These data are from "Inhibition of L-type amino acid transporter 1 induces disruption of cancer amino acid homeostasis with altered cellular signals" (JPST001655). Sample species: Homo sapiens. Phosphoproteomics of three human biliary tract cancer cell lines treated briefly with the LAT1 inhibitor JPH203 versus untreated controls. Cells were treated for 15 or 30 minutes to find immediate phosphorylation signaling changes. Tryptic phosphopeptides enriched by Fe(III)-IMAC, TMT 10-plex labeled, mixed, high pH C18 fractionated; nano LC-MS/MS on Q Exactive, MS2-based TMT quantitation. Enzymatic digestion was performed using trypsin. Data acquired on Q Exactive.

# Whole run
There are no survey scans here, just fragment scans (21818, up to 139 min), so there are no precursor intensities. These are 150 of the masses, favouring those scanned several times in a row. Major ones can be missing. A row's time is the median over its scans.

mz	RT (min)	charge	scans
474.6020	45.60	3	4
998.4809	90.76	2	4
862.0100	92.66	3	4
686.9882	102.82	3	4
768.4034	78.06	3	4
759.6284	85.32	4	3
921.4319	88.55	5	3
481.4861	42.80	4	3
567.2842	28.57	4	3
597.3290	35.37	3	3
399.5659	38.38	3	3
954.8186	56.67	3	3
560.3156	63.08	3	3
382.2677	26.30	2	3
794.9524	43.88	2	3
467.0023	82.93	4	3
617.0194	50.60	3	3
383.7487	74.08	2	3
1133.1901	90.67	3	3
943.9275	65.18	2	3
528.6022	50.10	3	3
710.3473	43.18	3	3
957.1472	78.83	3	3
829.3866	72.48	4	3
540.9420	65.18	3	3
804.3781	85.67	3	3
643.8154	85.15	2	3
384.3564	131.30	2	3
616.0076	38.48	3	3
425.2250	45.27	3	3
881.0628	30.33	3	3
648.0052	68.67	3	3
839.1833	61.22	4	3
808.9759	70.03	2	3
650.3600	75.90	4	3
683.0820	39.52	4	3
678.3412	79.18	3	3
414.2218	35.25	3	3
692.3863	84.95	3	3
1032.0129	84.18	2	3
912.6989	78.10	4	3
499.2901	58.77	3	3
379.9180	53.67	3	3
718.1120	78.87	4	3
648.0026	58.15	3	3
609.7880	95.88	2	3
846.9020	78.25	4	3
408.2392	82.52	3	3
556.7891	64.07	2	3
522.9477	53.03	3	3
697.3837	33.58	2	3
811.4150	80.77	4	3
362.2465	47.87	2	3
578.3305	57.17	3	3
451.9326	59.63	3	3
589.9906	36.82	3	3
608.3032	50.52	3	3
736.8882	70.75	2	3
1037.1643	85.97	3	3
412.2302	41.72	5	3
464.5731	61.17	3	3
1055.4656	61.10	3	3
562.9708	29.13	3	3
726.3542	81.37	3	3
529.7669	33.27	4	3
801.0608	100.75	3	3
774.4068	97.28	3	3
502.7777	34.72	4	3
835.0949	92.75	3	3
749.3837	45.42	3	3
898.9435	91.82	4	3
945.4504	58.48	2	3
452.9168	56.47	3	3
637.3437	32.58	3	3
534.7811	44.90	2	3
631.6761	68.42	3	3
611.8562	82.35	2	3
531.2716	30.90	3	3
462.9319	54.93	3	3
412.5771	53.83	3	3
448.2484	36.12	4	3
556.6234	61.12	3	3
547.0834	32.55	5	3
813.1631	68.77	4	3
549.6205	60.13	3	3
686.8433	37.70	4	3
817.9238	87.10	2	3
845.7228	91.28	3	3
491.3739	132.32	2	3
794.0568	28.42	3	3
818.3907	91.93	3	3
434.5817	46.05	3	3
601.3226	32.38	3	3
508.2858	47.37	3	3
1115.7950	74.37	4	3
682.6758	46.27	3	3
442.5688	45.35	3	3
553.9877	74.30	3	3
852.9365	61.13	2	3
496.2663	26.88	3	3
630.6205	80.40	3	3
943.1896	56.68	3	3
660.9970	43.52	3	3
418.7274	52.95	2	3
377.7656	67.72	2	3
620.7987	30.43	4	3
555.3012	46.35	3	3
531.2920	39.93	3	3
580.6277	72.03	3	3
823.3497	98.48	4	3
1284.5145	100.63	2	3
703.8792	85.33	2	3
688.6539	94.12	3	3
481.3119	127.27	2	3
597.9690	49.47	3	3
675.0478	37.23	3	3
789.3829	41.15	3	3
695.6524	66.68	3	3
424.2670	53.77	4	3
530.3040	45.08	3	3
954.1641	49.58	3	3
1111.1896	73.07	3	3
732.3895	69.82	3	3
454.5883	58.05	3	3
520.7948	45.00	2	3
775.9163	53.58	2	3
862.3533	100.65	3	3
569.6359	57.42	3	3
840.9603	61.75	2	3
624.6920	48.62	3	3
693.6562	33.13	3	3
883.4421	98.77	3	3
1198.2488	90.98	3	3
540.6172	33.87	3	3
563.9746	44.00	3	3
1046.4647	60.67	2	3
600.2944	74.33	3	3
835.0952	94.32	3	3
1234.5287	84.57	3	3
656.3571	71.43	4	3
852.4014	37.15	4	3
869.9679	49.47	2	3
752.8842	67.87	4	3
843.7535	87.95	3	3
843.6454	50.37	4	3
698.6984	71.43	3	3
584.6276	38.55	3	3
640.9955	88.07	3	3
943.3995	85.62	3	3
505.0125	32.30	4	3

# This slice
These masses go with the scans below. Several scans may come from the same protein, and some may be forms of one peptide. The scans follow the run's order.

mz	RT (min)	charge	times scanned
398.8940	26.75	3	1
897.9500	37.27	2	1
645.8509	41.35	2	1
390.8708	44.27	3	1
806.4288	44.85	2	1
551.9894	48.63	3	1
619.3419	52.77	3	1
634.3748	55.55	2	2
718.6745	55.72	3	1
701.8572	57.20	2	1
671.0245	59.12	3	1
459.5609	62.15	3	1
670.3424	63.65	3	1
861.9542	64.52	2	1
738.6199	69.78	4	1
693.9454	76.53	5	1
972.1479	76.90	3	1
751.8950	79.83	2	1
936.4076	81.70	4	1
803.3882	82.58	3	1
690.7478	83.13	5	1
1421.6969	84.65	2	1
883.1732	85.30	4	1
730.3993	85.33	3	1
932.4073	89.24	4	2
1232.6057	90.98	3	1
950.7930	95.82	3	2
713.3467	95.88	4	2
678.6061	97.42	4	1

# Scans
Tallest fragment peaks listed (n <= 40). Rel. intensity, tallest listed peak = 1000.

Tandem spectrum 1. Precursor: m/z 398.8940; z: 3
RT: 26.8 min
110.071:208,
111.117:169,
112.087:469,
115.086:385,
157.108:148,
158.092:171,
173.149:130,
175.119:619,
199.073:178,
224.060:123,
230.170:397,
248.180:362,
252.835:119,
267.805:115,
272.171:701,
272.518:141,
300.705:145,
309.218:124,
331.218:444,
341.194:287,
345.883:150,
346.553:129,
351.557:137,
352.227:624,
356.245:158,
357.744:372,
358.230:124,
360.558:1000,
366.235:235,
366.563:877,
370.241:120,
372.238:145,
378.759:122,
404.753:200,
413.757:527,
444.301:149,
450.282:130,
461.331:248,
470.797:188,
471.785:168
Likeliest peptide: [TMT6plex]-TLRRS[Phospho]PR
Estimated confidence: firm, 99%
Marked peaks: 112.087 [R-NH3 immonium], 157.108 [y1-H2O], 158.092 [y1-NH3], 175.119 [y1], 230.170 [intact tag], 272.171 [y2], 300.705 [b3^2+], 331.218 [b1], 341.194 [y3-H3PO4], 366.235 [p-H3PO4^3+], 370.241 [b4-NH3^2+], 378.759 [b4^2+], 444.301 [b2]

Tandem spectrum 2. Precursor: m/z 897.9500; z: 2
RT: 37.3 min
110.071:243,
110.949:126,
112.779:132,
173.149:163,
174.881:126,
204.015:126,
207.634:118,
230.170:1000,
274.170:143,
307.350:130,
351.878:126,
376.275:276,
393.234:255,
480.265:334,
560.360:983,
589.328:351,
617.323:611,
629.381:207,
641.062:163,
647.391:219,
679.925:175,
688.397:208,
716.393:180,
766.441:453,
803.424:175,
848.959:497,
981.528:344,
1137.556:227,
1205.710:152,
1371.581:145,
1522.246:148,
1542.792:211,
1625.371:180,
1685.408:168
Likeliest peptide: [TMT6plex]-YSHVSQHS[Phospho]PSK[TMT6plex]
Estimated confidence: good, 95%
Marked peaks: 110.071 [H immonium], 230.170 [intact tag], 376.275 [y1], 393.234 [b1], 480.265 [b2], 560.360 [y3], 589.328 [a3], 617.323 [b3], 629.381 [y4-H3PO4], 688.397 [a4], 716.393 [b4], 766.441 [y5-H3PO4], 803.424 [b5], 848.959 [p-H3PO4^2+], 981.528 [y7-H3PO4], 1137.556 [b8-H3PO4]

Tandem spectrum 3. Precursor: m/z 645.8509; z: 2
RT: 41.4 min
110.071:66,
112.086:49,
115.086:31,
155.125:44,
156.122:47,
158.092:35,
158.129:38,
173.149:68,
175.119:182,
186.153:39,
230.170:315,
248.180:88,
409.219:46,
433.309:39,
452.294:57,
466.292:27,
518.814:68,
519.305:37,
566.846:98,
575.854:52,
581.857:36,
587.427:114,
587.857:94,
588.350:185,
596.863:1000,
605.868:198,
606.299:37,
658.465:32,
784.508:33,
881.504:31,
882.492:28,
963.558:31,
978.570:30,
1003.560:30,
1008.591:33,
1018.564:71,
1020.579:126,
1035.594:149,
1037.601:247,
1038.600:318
Likeliest peptide: [TMT6plex]-K[TMT6plex]AGS[Phospho]FSR
Estimated confidence: firm, 99%
Marked peaks: 112.086 [R-NH3 immonium], 158.092 [y1-NH3], 175.119 [y1], 230.170 [intact tag], 409.219 [y3], 466.292 [b5-H3PO4^2+], 587.427 [b1], 596.863 [p-H3PO4^2+], 606.299 [y6-H3PO4], 658.465 [b2], 784.508 [b4-H3PO4], 882.492 [b4]

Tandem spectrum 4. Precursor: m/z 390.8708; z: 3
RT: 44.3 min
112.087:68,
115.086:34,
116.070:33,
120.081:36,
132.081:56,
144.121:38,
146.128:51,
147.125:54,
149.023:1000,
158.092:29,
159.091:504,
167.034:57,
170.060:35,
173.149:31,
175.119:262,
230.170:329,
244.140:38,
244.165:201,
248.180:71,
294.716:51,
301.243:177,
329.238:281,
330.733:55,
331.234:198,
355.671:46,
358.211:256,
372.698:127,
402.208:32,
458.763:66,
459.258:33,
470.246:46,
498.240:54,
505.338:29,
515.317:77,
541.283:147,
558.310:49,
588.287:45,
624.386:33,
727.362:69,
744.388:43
Likeliest peptide: [TMT6plex]-VWAS[Phospho]SRR
Estimated confidence: tentative, 55%
Competing matches: [TMT6plex]-VWASS[Phospho]RR [tentative, 45%]
Too few site-determining ions to place the modification firmly.
Marked peaks, taking the likeliest candidate: 112.087 [R-NH3 immonium], 158.092 [y1-NH3], 159.091 [W immonium], 175.119 [y1], 230.170 [intact tag], 244.140 [y4-H3PO4^2+], 301.243 [a1], 329.238 [b1], 358.211 [p-H3PO4^3+], 372.698 [y6-H3PO4^2+], 515.317 [b2], 558.310 [y5-H3PO4], 744.388 [y6-H3PO4]

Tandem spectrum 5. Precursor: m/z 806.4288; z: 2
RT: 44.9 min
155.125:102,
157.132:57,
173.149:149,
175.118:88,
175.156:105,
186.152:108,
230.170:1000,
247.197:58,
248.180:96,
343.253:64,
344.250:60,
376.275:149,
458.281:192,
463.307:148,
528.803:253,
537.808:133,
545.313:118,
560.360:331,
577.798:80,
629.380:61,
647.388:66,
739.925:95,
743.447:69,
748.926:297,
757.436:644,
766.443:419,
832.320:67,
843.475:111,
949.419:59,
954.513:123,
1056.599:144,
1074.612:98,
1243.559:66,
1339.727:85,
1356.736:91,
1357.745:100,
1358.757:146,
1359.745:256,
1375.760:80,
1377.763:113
Likeliest peptide: [TMT6plex]-LDSPSRS[Phospho]PSK[TMT6plex]
Estimated confidence: tentative, 50%
Competing matches: [TMT6plex]-LDSPS[Phospho]RSPSK[TMT6plex] [tentative, 45%]
Too few site-determining ions to place the modification firmly.
Marked peaks, taking the likeliest candidate: 230.170 [intact tag], 343.253 [b1], 376.275 [y1], 458.281 [b2], 463.307 [y2], 528.803 [y8-H3PO4^2+], 545.313 [b3], 560.360 [y3], 577.798 [y8^2+], 629.380 [y4-H3PO4], 757.436 [p-H3PO4^2+], 954.513 [b7-H3PO4], 1056.599 [y8-H3PO4]

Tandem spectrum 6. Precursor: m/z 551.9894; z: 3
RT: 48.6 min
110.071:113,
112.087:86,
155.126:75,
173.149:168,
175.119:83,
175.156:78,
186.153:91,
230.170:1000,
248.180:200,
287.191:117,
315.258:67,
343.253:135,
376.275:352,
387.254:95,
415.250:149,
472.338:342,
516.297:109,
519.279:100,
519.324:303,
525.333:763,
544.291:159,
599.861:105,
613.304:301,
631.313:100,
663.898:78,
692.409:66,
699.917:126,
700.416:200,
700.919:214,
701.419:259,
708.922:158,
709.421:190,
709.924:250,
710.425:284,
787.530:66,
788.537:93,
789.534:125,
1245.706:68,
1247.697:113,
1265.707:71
Likeliest peptide: [TMT6plex]-GQES[Phospho]PLK[TMT6plex]K[TMT6plex]
Estimated confidence: firm, 99%
Marked peaks: 230.170 [intact tag], 287.191 [b1], 376.275 [y1], 387.254 [a2], 415.250 [b2], 472.338 [y4^2+], 516.297 [a3], 519.324 [p-H3PO4^3+], 544.291 [b3]

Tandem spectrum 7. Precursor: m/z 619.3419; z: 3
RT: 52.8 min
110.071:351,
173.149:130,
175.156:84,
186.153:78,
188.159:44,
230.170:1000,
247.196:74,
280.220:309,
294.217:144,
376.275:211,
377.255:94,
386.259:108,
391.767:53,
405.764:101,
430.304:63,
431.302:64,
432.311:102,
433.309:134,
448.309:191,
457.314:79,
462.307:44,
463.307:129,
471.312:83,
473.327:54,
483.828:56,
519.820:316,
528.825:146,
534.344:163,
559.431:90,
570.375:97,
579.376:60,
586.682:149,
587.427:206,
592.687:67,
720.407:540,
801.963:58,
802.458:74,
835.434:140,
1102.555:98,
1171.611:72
Likeliest peptide: [TMT6plex]-K[TMT6plex]PS[Phospho]GLNGEASK[TMT6plex] selected as M+1
Estimated confidence: speculative, 25%
Marked peaks: 230.170 [intact tag], 294.217 [b1^2+], 376.275 [y1], 377.255 [b3-H3PO4^2+], 405.764 [b4-H3PO4^2+], 462.307 [b5-H3PO4^2+], 463.307 [y2], 534.344 [y3], 559.431 [a1], 587.427 [b1], 720.407 [y5]

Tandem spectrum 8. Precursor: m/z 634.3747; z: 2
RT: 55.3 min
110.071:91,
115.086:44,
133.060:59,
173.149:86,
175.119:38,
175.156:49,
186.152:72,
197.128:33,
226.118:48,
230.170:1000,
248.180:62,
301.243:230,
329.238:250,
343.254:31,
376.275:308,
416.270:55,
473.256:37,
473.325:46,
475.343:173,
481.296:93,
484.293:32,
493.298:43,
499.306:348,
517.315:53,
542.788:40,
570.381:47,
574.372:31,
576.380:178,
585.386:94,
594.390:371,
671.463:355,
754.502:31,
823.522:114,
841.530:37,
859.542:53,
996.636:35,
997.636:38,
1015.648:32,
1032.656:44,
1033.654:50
Likeliest peptide: [TMT6plex]-VST[Phospho]PVVK[TMT6plex]
Estimated confidence: firm, 99%
Marked peaks: 230.170 [intact tag], 301.243 [a1], 329.238 [b1], 376.275 [y1], 416.270 [b2], 475.343 [y2], 499.306 [b3-H3PO4], 585.386 [p-H3PO4^2+], 671.463 [y4], 754.502 [y5-H3PO4], 841.530 [y6-H3PO4]

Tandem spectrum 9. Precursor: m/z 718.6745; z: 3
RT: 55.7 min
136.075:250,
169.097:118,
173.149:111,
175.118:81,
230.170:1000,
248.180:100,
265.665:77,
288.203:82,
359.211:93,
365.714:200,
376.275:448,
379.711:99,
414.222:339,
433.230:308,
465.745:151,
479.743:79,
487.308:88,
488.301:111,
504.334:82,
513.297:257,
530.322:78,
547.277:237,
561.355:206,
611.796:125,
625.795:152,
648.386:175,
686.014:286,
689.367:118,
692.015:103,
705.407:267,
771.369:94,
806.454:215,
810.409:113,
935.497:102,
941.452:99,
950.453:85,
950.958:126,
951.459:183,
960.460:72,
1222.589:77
Likeliest peptide: [TMT6plex]-GSRPMS[Phospho]MYETGSGQK[TMT6plex]
Estimated confidence: firm, 99%
Marked peaks: 136.075 [Y immonium], 230.170 [intact tag], 265.665 [b3^2+], 376.275 [y1], 379.711 [b5^2+], 414.222 [b6-H3PO4^2+], 479.743 [b7-H3PO4^2+], 487.308 [y2-NH3], 504.334 [y2], 513.297 [b3-NH3], 530.322 [b3], 561.355 [y3], 625.795 [b9-H3PO4^2+], 648.386 [y4], 686.014 [p-H3PO4^3+], 705.407 [y5], 806.454 [y6], 935.497 [y7]

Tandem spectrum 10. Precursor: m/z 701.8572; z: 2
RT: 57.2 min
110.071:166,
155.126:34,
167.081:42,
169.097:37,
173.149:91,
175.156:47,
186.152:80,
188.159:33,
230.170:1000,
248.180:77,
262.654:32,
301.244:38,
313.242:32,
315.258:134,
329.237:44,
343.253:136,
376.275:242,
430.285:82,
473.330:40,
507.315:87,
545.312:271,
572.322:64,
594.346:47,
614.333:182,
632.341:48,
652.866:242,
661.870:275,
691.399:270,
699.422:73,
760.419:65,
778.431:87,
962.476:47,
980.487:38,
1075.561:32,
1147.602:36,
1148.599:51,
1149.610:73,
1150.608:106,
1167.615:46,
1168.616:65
Likeliest peptide: [TMT6plex]-LSDS[Phospho]PSMK[TMT6plex]
Estimated confidence: firm, 99%
Marked peaks: 230.170 [intact tag], 315.258 [a1], 343.253 [b1], 376.275 [y1], 430.285 [b2], 507.315 [y2], 545.312 [b3], 594.346 [y3], 614.333 [b4-H3PO4], 652.866 [p-H3PO4^2+], 691.399 [y4], 760.419 [y5-H3PO4], 962.476 [y7-H3PO4]

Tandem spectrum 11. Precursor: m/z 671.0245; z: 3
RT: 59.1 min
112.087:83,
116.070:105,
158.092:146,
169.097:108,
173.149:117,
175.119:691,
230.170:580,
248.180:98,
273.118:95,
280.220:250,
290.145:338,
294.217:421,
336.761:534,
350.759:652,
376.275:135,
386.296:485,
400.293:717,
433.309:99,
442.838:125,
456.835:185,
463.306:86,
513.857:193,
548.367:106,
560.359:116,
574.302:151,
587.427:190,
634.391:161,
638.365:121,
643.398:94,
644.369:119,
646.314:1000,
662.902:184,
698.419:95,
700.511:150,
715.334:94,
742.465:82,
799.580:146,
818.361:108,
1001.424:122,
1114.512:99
Likeliest peptide: [TMT6plex]-K[TMT6plex]LVINS[Phospho]GN[Deamidated]GAVEDR
Estimated confidence: good, 90%
Marked peaks: 112.087 [R-NH3 immonium], 158.092 [y1-NH3], 175.119 [y1], 230.170 [intact tag], 273.118 [y2-NH3], 290.145 [y2], 294.217 [b1^2+], 350.759 [b2^2+], 400.293 [b3^2+], 456.835 [b4^2+], 513.857 [b5^2+], 548.367 [b6-H3PO4^2+], 587.427 [b1], 634.391 [b8-H3PO4^2+], 638.365 [p-H3PO4^3+], 646.314 [y6], 662.902 [b9-H3PO4^2+], 698.419 [b10-H3PO4^2+], 700.511 [b2], 799.580 [b3], 818.361 [y8], 1001.424 [y10-H3PO4], 1114.512 [y11-H3PO4]

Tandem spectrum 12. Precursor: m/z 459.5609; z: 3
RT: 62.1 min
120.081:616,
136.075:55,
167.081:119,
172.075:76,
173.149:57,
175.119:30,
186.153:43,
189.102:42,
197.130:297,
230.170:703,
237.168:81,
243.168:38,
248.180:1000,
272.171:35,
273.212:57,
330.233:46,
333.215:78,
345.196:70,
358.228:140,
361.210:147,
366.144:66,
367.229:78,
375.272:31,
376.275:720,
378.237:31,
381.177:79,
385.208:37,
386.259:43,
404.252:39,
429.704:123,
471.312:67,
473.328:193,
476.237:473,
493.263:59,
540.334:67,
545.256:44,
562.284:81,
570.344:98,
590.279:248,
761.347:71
Likeliest peptide: [TMT6plex]-MDNFS[Phospho]PK[TMT6plex]
Estimated confidence: firm, 99%
Marked peaks: 120.081 [F immonium], 230.170 [intact tag], 237.168 [y2^2+], 333.215 [a1], 361.210 [b1], 376.275 [y1], 473.328 [y2], 476.237 [b2], 562.284 [a3], 590.279 [b3]

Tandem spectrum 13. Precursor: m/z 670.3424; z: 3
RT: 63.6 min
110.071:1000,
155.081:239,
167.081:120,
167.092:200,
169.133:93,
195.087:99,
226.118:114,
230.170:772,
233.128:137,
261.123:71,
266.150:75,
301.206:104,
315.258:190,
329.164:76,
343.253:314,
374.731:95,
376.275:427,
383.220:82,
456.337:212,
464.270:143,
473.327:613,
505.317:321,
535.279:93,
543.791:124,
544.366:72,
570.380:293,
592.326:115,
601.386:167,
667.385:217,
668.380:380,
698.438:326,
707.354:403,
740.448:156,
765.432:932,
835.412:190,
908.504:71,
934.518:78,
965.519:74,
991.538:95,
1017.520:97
Likeliest peptide: [TMT6plex]-ILNTS[Phospho]PDGHPYEK[TMT6plex]
Estimated confidence: fair, 70%
Competing matches: [TMT6plex]-ILNT[Phospho]SPDGHPYEK[TMT6plex] [speculative, 30%]
Too few site-determining ions to place the modification firmly.
Marked peaks, taking the likeliest candidate: 110.071 [H immonium], 167.092 [GH-CO internal], 195.087 [GH internal], 230.170 [intact tag], 233.128 [PY-CO internal], 261.123 [PY internal], 315.258 [a1], 343.253 [b1], 376.275 [y1], 383.220 [y4^2+], 456.337 [b2], 505.317 [y2], 570.380 [b3], 668.380 [y3], 740.448 [b5-H3PO4], 765.432 [y4]

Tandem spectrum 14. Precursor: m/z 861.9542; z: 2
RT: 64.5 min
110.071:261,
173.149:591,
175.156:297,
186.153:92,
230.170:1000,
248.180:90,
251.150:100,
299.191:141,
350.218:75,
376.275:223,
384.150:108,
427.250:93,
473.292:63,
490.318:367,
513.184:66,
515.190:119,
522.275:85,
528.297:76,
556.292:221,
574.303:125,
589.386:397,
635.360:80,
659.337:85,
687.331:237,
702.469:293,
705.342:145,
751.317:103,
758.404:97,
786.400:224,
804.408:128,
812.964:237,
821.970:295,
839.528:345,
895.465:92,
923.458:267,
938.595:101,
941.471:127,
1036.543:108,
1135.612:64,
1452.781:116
Likeliest peptide: [TMT6plex]-S[Phospho]QEMVHLVNK[TMT6plex]
Estimated confidence: firm, 99%
Marked peaks: 110.071 [H immonium], 230.170 [intact tag], 251.150 [HL internal], 350.218 [VHL internal], 376.275 [y1], 427.250 [b2-H3PO4], 473.292 [y2-NH3], 490.318 [y2], 556.292 [b3-H3PO4], 589.386 [y3], 687.331 [b4-H3PO4], 702.469 [y4], 786.400 [b5-H3PO4], 812.964 [p-H3PO4^2+], 839.528 [y5], 923.458 [b6-H3PO4], 938.595 [y6], 1036.543 [b7-H3PO4], 1135.612 [b8-H3PO4]

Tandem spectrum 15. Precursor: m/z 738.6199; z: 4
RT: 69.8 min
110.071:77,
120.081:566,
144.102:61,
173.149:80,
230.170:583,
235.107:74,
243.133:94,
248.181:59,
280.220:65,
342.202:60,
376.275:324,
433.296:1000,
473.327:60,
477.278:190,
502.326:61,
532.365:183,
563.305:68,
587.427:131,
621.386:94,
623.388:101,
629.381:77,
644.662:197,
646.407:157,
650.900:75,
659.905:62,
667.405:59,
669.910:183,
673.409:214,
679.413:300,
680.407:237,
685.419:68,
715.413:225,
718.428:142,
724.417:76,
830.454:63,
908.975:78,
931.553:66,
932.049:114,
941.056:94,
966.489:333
Likeliest peptide: [TMT6plex]-K[TMT6plex]PYRIES[Phospho]DEEEDFENVGK[TMT6plex]
Estimated confidence: firm, 99%
Marked peaks: 120.081 [F immonium], 230.170 [intact tag], 243.133 [IE internal], 376.275 [y1], 433.296 [y2], 502.326 [b4^2+], 532.365 [y3], 587.427 [b1], 623.388 [b6^2+], 629.381 [y4-NH3], 646.407 [y4], 715.413 [b8-H3PO4^2+], 908.975 [b11-H3PO4^2+], 966.489 [b12-H3PO4^2+]

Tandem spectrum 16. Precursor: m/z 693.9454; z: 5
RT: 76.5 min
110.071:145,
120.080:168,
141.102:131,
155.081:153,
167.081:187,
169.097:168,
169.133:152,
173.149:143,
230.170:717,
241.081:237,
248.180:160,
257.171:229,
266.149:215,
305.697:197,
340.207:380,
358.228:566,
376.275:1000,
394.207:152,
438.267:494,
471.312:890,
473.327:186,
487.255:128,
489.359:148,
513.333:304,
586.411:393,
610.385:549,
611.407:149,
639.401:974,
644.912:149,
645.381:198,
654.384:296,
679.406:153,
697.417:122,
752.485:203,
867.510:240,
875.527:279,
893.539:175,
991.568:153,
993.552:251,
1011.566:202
Likeliest peptide: [TMT6plex]-QLPALDGSLM[Oxidation]GPESPPAQEEEAPVS[Phospho]PHK[TMT6plex]
Estimated confidence: good, 90%
Marked peaks: 110.071 [H immonium], 141.102 [PA-CO internal], 155.081 [GP internal], 169.097 [PA internal], 230.170 [intact tag], 257.171 [y2^2+], 266.149 [PPA internal], 305.697 [y3^2+], 340.207 [y4-H3PO4^2+], 358.228 [b1], 376.275 [y1], 394.207 [PPAQ internal], 438.267 [y6-H3PO4^2+], 471.312 [b2], 487.255 [y6^2+], 513.333 [y2], 610.385 [y3], 611.407 [a4], 639.401 [b4], 679.406 [y4-H3PO4], 752.485 [b5], 867.510 [b6], 875.527 [y6-H3PO4], 993.552 [b8-H2O], 1011.566 [b8]

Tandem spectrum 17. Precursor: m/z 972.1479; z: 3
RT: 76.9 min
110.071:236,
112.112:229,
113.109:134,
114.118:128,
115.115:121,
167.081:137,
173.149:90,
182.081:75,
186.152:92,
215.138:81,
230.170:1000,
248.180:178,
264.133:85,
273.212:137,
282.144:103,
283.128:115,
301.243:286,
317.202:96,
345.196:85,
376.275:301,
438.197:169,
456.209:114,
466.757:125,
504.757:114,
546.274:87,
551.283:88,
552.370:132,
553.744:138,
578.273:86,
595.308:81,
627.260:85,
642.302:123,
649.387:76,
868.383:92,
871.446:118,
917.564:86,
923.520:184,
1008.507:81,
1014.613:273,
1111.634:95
Likeliest peptide: unidentified

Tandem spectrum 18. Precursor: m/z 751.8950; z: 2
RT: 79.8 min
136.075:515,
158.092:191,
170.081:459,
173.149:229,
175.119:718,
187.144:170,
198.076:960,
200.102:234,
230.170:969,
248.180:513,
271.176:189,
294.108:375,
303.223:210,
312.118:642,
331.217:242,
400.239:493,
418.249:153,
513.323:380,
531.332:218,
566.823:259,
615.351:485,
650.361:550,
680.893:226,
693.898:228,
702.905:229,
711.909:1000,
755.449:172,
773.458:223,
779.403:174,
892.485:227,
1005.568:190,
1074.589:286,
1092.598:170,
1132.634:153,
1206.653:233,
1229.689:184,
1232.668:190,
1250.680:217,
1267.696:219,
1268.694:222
Likeliest peptide: [TMT6plex]-TS[Phospho]IIEAQYLR
Estimated confidence: firm, 98%
Marked peaks: 136.075 [Y immonium], 158.092 [y1-NH3], 175.119 [y1], 230.170 [intact tag], 271.176 [y2-NH3], 303.223 [a1], 331.217 [b1], 400.239 [b2-H3PO4], 513.323 [b3-H3PO4], 650.361 [y5], 702.905 [p-H3PO4^2+], 755.449 [b5-H3PO4], 779.403 [y6], 892.485 [y7], 1005.568 [y8], 1074.589 [y9-H3PO4]

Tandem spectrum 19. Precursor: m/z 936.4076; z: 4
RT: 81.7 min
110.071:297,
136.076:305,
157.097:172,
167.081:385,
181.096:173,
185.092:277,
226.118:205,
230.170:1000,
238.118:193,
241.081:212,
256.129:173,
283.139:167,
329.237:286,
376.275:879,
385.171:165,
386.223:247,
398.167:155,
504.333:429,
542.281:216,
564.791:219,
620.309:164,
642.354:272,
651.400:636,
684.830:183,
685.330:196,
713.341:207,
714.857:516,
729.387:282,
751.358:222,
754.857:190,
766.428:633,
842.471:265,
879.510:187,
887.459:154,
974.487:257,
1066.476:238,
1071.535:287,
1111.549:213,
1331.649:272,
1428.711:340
Likeliest peptide: [TMT6plex]-VLSGNC[Carbamidomethyl]NHQEGT[Phospho]SSDDELPS[Phospho]AEM[Oxidation]IDFQK[TMT6plex]
Estimated confidence: speculative, 25%
Competing matches: [TMT6plex]-VLSGNC[Carbamidomethyl]NHQEGT[Phospho]SS[Phospho]DDELPSAEM[Oxidation]IDFQK[TMT6plex] [speculative, 20%]; [TMT6plex]-VLSGNC[Carbamidomethyl]NHQEGT[Phospho]S[Phospho]SDDELPSAEM[Oxidation]IDFQK[TMT6plex] [speculative, 15%]; [TMT6plex]-VLSGNC[Carbamidomethyl]NHQEGTSS[Phospho]DDELPS[Phospho]AEM[Oxidation]IDFQK[TMT6plex] [speculative, 10%]
Too few site-determining ions to place the modification firmly.
Marked peaks, taking the likeliest candidate: 110.071 [H immonium], 230.170 [intact tag], 329.237 [b1], 376.275 [y1], 504.333 [y2], 620.309 [b9^2+], 651.400 [y3], 684.830 [b10^2+], 685.330 [b10^2+ 13C], 713.341 [b11^2+], 754.857 [b12-H3PO4^2+], 766.428 [y4], 879.510 [y5], 974.487 [b7], 1111.549 [b8]

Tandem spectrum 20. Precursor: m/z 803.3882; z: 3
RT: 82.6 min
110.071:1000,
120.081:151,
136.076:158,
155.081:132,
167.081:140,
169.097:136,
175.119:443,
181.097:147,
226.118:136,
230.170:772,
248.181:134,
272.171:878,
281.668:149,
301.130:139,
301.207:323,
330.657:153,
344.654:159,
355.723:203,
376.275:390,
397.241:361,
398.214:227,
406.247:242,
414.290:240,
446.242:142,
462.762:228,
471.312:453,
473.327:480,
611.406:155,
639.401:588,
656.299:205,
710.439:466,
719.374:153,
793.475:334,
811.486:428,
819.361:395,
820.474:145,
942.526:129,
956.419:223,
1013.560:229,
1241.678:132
Likeliest peptide: [TMT6plex]-ALGPAATMAVELHYEEGS[Phospho]PR
Estimated confidence: firm, 99%
Marked peaks: 110.071 [H immonium], 136.076 [Y immonium], 155.081 [GP internal], 169.097 [PA internal], 175.119 [y1], 226.118 [GPA internal], 230.170 [intact tag], 272.171 [y2], 301.130 [HY internal], 301.207 [b1], 398.214 [y4-H3PO4], 414.290 [b2], 471.312 [b3], 611.406 [a5], 639.401 [b5], 656.299 [y6-H3PO4], 710.439 [b6], 793.475 [b7-H2O], 811.486 [b7], 819.361 [y7-H3PO4], 942.526 [b8], 956.419 [y8-H3PO4], 1013.560 [b9], 1241.678 [b11]

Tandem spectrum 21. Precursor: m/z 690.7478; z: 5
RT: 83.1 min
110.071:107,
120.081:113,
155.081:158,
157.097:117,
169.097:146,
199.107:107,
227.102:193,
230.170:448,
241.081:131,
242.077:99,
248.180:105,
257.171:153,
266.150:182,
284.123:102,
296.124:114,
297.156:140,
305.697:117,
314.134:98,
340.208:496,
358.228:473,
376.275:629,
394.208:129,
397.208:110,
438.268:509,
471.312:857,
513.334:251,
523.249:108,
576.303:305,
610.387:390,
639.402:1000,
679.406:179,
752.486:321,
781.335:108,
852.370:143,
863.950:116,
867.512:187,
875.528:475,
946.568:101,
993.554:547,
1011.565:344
Compared with scan 16, this peptide measures about 15.99 Da lighter. The peaks in common include scan 16's b5, b6, b8, y1, y2, y2^2+, y3 and y3^2+.
Likeliest peptide: [TMT6plex]-QLPALDGSLMGPESPPAQEEEAPVS[Phospho]PHK[TMT6plex]
Estimated confidence: good, 90%
Marked peaks: 110.071 [H immonium], 155.081 [GP internal], 169.097 [PA internal], 199.107 [PE-CO internal], 227.102 [PE internal], 230.170 [intact tag], 257.171 [y2^2+], 266.150 [PPA internal], 284.123 [GPE internal], 296.124 [PES-H2O internal], 297.156 [PAQ internal], 305.697 [y3^2+], 314.134 [PES internal], 340.208 [y4-H3PO4^2+], 358.228 [b1], 376.275 [y1], 394.208 [PPAQ internal], 397.208 [PALD internal], 438.268 [y6-H3PO4^2+], 471.312 [b2], 513.334 [y2], 523.249 [PPAQE internal], 610.387 [y3], 639.402 [b4], 679.406 [y4-H3PO4], 752.486 [b5], 863.950 [y14-H3PO4^2+], 867.512 [b6], 875.528 [y6-H3PO4], 946.568 [y7-H3PO4], 993.554 [b8-H2O], 1011.565 [b8]

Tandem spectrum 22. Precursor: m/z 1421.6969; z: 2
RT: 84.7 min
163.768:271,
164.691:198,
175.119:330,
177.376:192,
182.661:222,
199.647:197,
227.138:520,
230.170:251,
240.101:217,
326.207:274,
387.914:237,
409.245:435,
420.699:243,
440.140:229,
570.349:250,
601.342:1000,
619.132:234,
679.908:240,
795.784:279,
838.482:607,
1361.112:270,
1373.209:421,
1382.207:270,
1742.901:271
Likeliest peptide: [Acetyl]-ALVTVSRS[Phospho]PPGSGASTPVGPWDQAVQR
Estimated confidence: speculative, 35%
Competing matches: [Acetyl]-ALVT[Phospho]VSRSPPGSGASTPVGPWDQAVQR [speculative, 5%]; [Acetyl]-ALVTVSRSPPGSGAST[Phospho]PVGPWDQAVQR [speculative, 5%]; [Acetyl]-ALVTVSRSPPGSGAS[Phospho]TPVGPWDQAVQR [speculative, 5%]
Too few site-determining ions to place the modification firmly.
Marked peaks, taking the likeliest candidate: 175.119 [y1], 227.138 [b2], 326.207 [b3], 409.245 [b4-H2O], 601.342 [y5], 838.482 [b8-H3PO4]

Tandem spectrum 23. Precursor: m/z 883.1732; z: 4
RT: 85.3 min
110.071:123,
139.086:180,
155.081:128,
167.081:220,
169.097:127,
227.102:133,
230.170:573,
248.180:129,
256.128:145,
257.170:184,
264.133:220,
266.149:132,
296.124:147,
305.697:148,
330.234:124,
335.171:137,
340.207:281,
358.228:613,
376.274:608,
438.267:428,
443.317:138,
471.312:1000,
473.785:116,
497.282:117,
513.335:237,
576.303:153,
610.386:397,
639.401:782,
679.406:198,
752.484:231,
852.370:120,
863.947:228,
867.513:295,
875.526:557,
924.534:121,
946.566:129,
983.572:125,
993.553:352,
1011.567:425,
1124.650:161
Compared with scan 21, this peptide measures about 79.96 Da heavier. Shared peaks include that scan's b5, b6, b8, y1, y2, y2^2+, y3 and y3^2+.
Likeliest peptide: [TMT6plex]-QLPALDGSLMGPES[Phospho]PPAQEEEAPVS[Phospho]PHK[TMT6plex]
Estimated confidence: firm, 98%
Marked peaks: 110.071 [H immonium], 155.081 [GP internal], 169.097 [PA internal], 227.102 [PE internal], 230.170 [intact tag], 257.170 [y2^2+], 266.149 [PPA internal], 305.697 [y3^2+], 330.234 [a1], 340.207 [y4-H3PO4^2+], 358.228 [b1], 376.274 [y1], 438.267 [y6-H3PO4^2+], 443.317 [a2], 471.312 [b2], 473.785 [y7-H3PO4^2+], 513.335 [y2], 610.386 [y3], 639.401 [b4], 679.406 [y4-H3PO4], 752.484 [b5], 863.947 [y14-H3PO4^2+], 867.513 [b6], 875.526 [y6-H3PO4], 924.534 [b7], 946.566 [y7-H3PO4], 983.572 [a8], 993.553 [b8-H2O], 1011.567 [b8], 1124.650 [b9]

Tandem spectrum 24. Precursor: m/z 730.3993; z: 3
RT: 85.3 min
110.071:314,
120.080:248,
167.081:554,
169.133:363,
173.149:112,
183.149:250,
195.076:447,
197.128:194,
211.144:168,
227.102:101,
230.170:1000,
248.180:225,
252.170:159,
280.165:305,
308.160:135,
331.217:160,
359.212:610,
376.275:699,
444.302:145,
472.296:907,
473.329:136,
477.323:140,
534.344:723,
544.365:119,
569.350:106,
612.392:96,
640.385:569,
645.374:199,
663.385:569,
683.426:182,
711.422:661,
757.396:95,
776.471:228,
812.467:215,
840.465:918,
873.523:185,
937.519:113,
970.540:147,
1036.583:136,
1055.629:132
Likeliest peptide: [TMT6plex]-ELPAAEPVLS[Phospho]PLEGTK[TMT6plex]
Estimated confidence: firm, 99%
Marked peaks: 169.133 [PV-CO internal], 183.149 [LP-CO internal], 197.128 [PV internal], 211.144 [LP internal], 227.102 [EP internal], 230.170 [intact tag], 331.217 [a1], 359.212 [b1], 376.275 [y1], 444.302 [a2], 472.296 [b2], 477.323 [y2], 534.344 [y3], 569.350 [b3], 612.392 [a4], 640.385 [b4], 645.374 [y4-H2O], 663.385 [y4], 683.426 [a5], 711.422 [b5], 776.471 [y5], 812.467 [a6], 840.465 [b6], 873.523 [y6], 937.519 [b7], 1036.583 [b8], 1055.629 [y8-H3PO4]

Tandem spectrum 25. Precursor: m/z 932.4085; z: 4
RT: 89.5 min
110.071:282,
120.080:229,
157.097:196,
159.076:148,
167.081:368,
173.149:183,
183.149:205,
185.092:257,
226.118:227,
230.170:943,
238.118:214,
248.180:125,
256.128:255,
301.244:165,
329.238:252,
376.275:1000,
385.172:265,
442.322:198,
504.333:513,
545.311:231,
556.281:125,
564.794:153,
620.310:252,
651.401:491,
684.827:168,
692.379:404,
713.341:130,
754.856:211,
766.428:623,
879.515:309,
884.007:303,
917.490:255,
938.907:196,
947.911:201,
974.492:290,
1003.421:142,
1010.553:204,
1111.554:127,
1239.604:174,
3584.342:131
Likeliest peptide: [TMT6plex]-VLSGNC[Carbamidomethyl]NHQEGT[Phospho]SSDDELPS[Phospho]AEMIDFQK[TMT6plex]
Estimated confidence: speculative, 30%
Competing matches: [TMT6plex]-VLSGNC[Carbamidomethyl]NHQEGT[Phospho]SS[Phospho]DDELPSAEMIDFQK[TMT6plex] [speculative, 25%]; [TMT6plex]-VLSGNC[Carbamidomethyl]NHQEGT[Phospho]S[Phospho]SDDELPSAEMIDFQK[TMT6plex] [speculative, 20%]; [TMT6plex]-VLSGNC[Carbamidomethyl]NHQEGTSS[Phospho]DDELPS[Phospho]AEMIDFQK[TMT6plex] [speculative, 10%]
Too few site-determining ions to place the modification firmly.
Marked peaks, taking the likeliest candidate: 110.071 [H immonium], 120.080 [F immonium], 230.170 [intact tag], 301.244 [a1], 329.238 [b1], 376.275 [y1], 442.322 [b2], 504.333 [y2], 556.281 [b8^2+], 620.310 [b9^2+], 651.401 [y3], 684.827 [b10^2+], 713.341 [b11^2+], 754.856 [b12-H3PO4^2+], 766.428 [y4], 879.515 [y5], 974.492 [b7], 1010.553 [y6], 1111.554 [b8], 1239.604 [b9]

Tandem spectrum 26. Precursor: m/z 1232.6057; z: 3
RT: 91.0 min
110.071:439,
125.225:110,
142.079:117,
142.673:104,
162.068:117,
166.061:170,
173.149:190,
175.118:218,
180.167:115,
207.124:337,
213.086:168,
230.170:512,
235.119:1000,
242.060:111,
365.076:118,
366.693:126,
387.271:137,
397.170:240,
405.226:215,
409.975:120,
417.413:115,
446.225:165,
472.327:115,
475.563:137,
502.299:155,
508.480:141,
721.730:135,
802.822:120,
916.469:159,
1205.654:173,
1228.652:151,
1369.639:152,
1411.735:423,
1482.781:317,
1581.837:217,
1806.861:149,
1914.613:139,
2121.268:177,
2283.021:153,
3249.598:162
Likeliest peptide: [TMT6plex]-S[Phospho]M[Oxidation]VWPGDGLVPDTAEPHVAPSPTLPSTEDVIR
Estimated confidence: good, 90%
Marked peaks: 110.071 [H immonium], 175.118 [y1], 230.170 [intact tag], 366.693 [y6^2+], 387.271 [y3], 397.170 [b1], 405.226 [PHVA internal], 446.225 [b2-H3PO4], 502.299 [y4], 916.469 [y8], 1411.735 [y13], 1482.781 [y14], 1581.837 [y15]

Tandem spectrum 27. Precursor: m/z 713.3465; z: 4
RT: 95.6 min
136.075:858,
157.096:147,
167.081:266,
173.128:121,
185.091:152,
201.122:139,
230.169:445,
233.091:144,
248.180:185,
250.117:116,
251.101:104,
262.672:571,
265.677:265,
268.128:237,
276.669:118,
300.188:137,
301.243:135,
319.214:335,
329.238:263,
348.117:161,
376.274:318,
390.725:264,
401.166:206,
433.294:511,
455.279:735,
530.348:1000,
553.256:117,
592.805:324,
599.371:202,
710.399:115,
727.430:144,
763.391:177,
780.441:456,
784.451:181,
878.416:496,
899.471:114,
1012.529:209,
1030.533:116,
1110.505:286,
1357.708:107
Likeliest peptide: [TMT6plex]-VGS[Phospho]PLDYSLVDLPSTNGQS[Phospho]PGK[TMT6plex] selected as M+1
Estimated confidence: firm, 99%
Marked peaks: 136.075 [Y immonium], 157.096 [PS-CO internal], 167.081 [PS-H2O internal], 173.128 [SL-CO internal], 185.091 [PS internal], 201.122 [SL internal], 230.169 [intact tag], 233.091 [YS-H2O internal], 251.101 [YS internal], 265.677 [y3^2+], 300.188 [y4-H3PO4^2+], 301.243 [a1], 329.238 [b1], 376.274 [y1], 433.294 [y2], 455.279 [b3-H3PO4], 530.348 [y3], 553.256 [b3], 599.371 [y4-H3PO4], 727.430 [y5-H3PO4], 763.391 [b5], 780.441 [b6-H3PO4], 784.451 [y6-H3PO4], 878.416 [b6], 1030.533 [b8-H3PO4], 1110.505 [b8-H2O], 1357.708 [b11-H3PO4]

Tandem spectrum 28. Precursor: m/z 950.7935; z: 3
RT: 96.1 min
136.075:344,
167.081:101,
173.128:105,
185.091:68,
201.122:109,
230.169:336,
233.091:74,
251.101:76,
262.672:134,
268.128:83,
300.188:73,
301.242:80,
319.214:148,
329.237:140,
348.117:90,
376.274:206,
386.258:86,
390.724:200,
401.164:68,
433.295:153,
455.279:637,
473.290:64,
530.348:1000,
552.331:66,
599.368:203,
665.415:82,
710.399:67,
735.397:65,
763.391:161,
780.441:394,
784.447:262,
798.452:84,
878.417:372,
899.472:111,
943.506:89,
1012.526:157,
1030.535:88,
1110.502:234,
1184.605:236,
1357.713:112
Likeliest peptide: [TMT6plex]-VGS[Phospho]PLDYSLVDLPSTNGQS[Phospho]PGK[TMT6plex] selected as M+1
Estimated confidence: firm, 98%
Marked peaks: 136.075 [Y immonium], 167.081 [PS-H2O internal], 173.128 [SL-CO internal], 185.091 [PS internal], 201.122 [SL internal], 230.169 [intact tag], 233.091 [YS-H2O internal], 251.101 [YS internal], 300.188 [y4-H3PO4^2+], 301.242 [a1], 329.237 [b1], 376.274 [y1], 386.258 [b2], 433.295 [y2], 455.279 [b3-H3PO4], 530.348 [y3], 552.331 [b4-H3PO4], 599.368 [y4-H3PO4], 665.415 [b5-H3PO4], 735.397 [a5], 763.391 [b5], 780.441 [b6-H3PO4], 784.447 [y6-H3PO4], 878.417 [b6], 943.506 [b7-H3PO4], 1030.535 [b8-H3PO4], 1110.502 [b8-H2O], 1357.713 [b11-H3PO4]

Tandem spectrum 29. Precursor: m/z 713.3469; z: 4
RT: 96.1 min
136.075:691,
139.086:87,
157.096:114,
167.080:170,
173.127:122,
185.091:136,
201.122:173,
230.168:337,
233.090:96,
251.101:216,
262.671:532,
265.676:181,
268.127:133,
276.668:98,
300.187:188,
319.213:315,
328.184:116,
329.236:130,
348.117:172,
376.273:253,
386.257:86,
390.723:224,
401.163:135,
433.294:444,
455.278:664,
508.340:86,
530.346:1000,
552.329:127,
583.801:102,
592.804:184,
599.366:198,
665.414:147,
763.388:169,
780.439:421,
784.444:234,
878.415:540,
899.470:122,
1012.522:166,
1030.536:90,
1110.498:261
Likeliest peptide: [TMT6plex]-VGS[Phospho]PLDYSLVDLPSTNGQS[Phospho]PGK[TMT6plex] selected as M+1
Estimated confidence: firm, 98%
Marked peaks: 136.075 [Y immonium], 157.096 [PS-CO internal], 167.080 [PS-H2O internal], 173.127 [SL-CO internal], 185.091 [PS internal], 201.122 [SL internal], 230.168 [intact tag], 233.090 [YS-H2O internal], 251.101 [YS internal], 265.676 [y3^2+], 300.187 [y4-H3PO4^2+], 328.184 [LVD internal], 329.236 [b1], 376.273 [y1], 386.257 [b2], 433.294 [y2], 455.278 [b3-H3PO4], 530.346 [y3], 552.329 [b4-H3PO4], 599.366 [y4-H3PO4], 665.414 [b5-H3PO4], 763.388 [b5], 780.439 [b6-H3PO4], 784.444 [y6-H3PO4], 878.415 [b6], 1030.536 [b8-H3PO4], 1110.498 [b8-H2O]

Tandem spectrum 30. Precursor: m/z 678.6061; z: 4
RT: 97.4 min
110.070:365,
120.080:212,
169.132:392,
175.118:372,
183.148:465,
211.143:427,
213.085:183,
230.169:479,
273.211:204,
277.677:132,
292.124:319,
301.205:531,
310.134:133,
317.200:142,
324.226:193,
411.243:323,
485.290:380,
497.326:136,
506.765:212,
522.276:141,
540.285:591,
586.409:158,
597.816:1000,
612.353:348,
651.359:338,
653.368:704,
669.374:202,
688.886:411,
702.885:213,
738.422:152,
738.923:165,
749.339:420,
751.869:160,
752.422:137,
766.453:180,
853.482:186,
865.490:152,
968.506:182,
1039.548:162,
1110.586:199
Likeliest peptide: [TMT6plex]-APVDEDRLS[Phospho]PLVAADSLLEHVR
Estimated confidence: firm, 99%
Marked peaks: 110.070 [H immonium], 175.118 [y1], 183.148 [PL-CO internal], 211.143 [PL internal], 230.169 [intact tag], 273.211 [a1], 301.205 [b1], 411.243 [y3], 497.326 [b3], 506.765 [b7^2+], 522.276 [y4-H2O], 540.285 [y4], 597.816 [b9-H3PO4^2+], 612.353 [b4], 653.368 [y5], 702.885 [b11-H3PO4^2+], 751.869 [b11^2+], 752.422 [b12-H3PO4^2+], 766.453 [y6], 853.482 [y7], 968.506 [y8], 1039.548 [y9], 1110.586 [y10]

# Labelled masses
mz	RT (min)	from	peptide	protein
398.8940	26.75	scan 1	[TMT6plex]-TLRRS[Phospho]PR	RSF1
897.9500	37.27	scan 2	[TMT6plex]-YSHVSQHS[Phospho]PSK[TMT6plex]	PDCD11
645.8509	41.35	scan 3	[TMT6plex]-K[TMT6plex]AGS[Phospho]FSR	C2CD2L
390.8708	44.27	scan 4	[TMT6plex]-VWAS[Phospho]SRR (site uncertain)	GCFC2
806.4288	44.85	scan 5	[TMT6plex]-LDSPSRS[Phospho]PSK[TMT6plex] (site uncertain)	C2CD2L
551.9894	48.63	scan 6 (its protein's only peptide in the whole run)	[TMT6plex]-GQES[Phospho]PLK[TMT6plex]K[TMT6plex]	INPP5F (rests on one peptide)
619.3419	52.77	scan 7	[TMT6plex]-K[TMT6plex]PS[Phospho]GLNGEASK[TMT6plex] selected as M+1 (only a guess)	CD44, if the peptide is right
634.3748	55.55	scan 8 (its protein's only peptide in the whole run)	[TMT6plex]-VST[Phospho]PVVK[TMT6plex]	WAC (rests on one peptide)
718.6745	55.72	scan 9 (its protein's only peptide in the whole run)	[TMT6plex]-GSRPMS[Phospho]MYETGSGQK[TMT6plex]	GIT2 (rests on one peptide)
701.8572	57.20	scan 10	[TMT6plex]-LSDS[Phospho]PSMK[TMT6plex]	POLDIP3
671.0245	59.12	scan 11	[TMT6plex]-K[TMT6plex]LVINS[Phospho]GN[Deamidated]GAVEDR	CD44
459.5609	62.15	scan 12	[TMT6plex]-MDNFS[Phospho]PK[TMT6plex]	TOPORS
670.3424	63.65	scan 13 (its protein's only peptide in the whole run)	[TMT6plex]-ILNTS[Phospho]PDGHPYEK[TMT6plex] (site uncertain)	ZNF239 (rests on one peptide)
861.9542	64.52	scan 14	[TMT6plex]-S[Phospho]QEMVHLVNK[TMT6plex]	CD44
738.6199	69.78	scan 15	[TMT6plex]-K[TMT6plex]PYRIES[Phospho]DEEEDFENVGK[TMT6plex]	RSF1
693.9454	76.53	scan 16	[TMT6plex]-QLPALDGSLM[Oxidation]GPESPPAQEEEAPVS[Phospho]PHK[TMT6plex]	KRI1
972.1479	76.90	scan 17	unknown	-
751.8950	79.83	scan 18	[TMT6plex]-TS[Phospho]IIEAQYLR	PDCD11
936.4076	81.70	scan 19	[TMT6plex]-VLSGNC[Carbamidomethyl]NHQEGT[Phospho]SSDDELPS[Phospho]AEM[Oxidation]IDFQK[TMT6plex] (only a guess)	GCFC2, if the peptide is right
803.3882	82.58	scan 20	[TMT6plex]-ALGPAATMAVELHYEEGS[Phospho]PR	C2CD2L
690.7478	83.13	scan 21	[TMT6plex]-QLPALDGSLMGPESPPAQEEEAPVS[Phospho]PHK[TMT6plex]	KRI1
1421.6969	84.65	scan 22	[Acetyl]-ALVTVSRS[Phospho]PPGSGASTPVGPWDQAVQR (only a guess)	SSH3, if the peptide is right
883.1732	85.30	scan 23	[TMT6plex]-QLPALDGSLMGPES[Phospho]PPAQEEEAPVS[Phospho]PHK[TMT6plex]	KRI1
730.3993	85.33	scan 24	[TMT6plex]-ELPAAEPVLS[Phospho]PLEGTK[TMT6plex]	POLDIP3
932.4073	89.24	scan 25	[TMT6plex]-VLSGNC[Carbamidomethyl]NHQEGT[Phospho]SSDDELPS[Phospho]AEMIDFQK[TMT6plex] (site uncertain)	GCFC2
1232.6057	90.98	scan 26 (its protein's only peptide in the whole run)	[TMT6plex]-S[Phospho]M[Oxidation]VWPGDGLVPDTAEPHVAPSPTLPSTEDVIR	GIT2 (rests on one peptide)
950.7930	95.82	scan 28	[TMT6plex]-VGS[Phospho]PLDYSLVDLPSTNGQS[Phospho]PGK[TMT6plex] selected as M+1	RSF1
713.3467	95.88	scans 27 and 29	[TMT6plex]-VGS[Phospho]PLDYSLVDLPSTNGQS[Phospho]PGK[TMT6plex] selected as M+1	RSF1
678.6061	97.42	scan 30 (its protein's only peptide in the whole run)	[TMT6plex]-APVDEDRLS[Phospho]PLVAADSLLEHVR	E2F1 (rests on one peptide)

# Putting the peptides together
- Scans 1, 15, 27, 28 and 29: 3 peptides of Remodeling and spacing factor 1 (RSF1, Q96T23). These scans cover residues 774-780 and 1339-1378 of its 1441 residues.
- Scans 2 and 18: 2 peptides of Protein RRP5 homolog (PDCD11, Q14690). These scans cover residues 437-446 and 1353-1363 of its 1871 residues.
- Scans 3, 5 and 20: 3 peptides of Phospholipid transfer protein C2CD2L (C2CD2L, O14523). These scans cover residues 394-413, 462-471 and 678-684 of its 706 residues.
- Scans 4 and 25: 2 peptides of Intron Large complex component GCFC2 (GCFC2, P16383). These scans cover residues 70-76 and 417-444 of its 781 residues. Scan 19 may belong here too.
- Scans 9 and 26: 2 peptides of ARF GTPase-activating protein GIT2 (GIT2, Q14161). These scans cover residues 509-523 and 614-645 of its 759 residues.
- Scans 10 and 24: 2 peptides of Polymerase delta-interacting protein 3 (POLDIP3, Q9BY77). These scans cover residues 266-281 and 365-372 of its 421 residues.
- Scans 11 and 14: 2 peptides of CD44 antigen (CD44, P16070). These scans cover residues 681-694 and 706-715 of its 742 residues. Scan 7 may belong here too.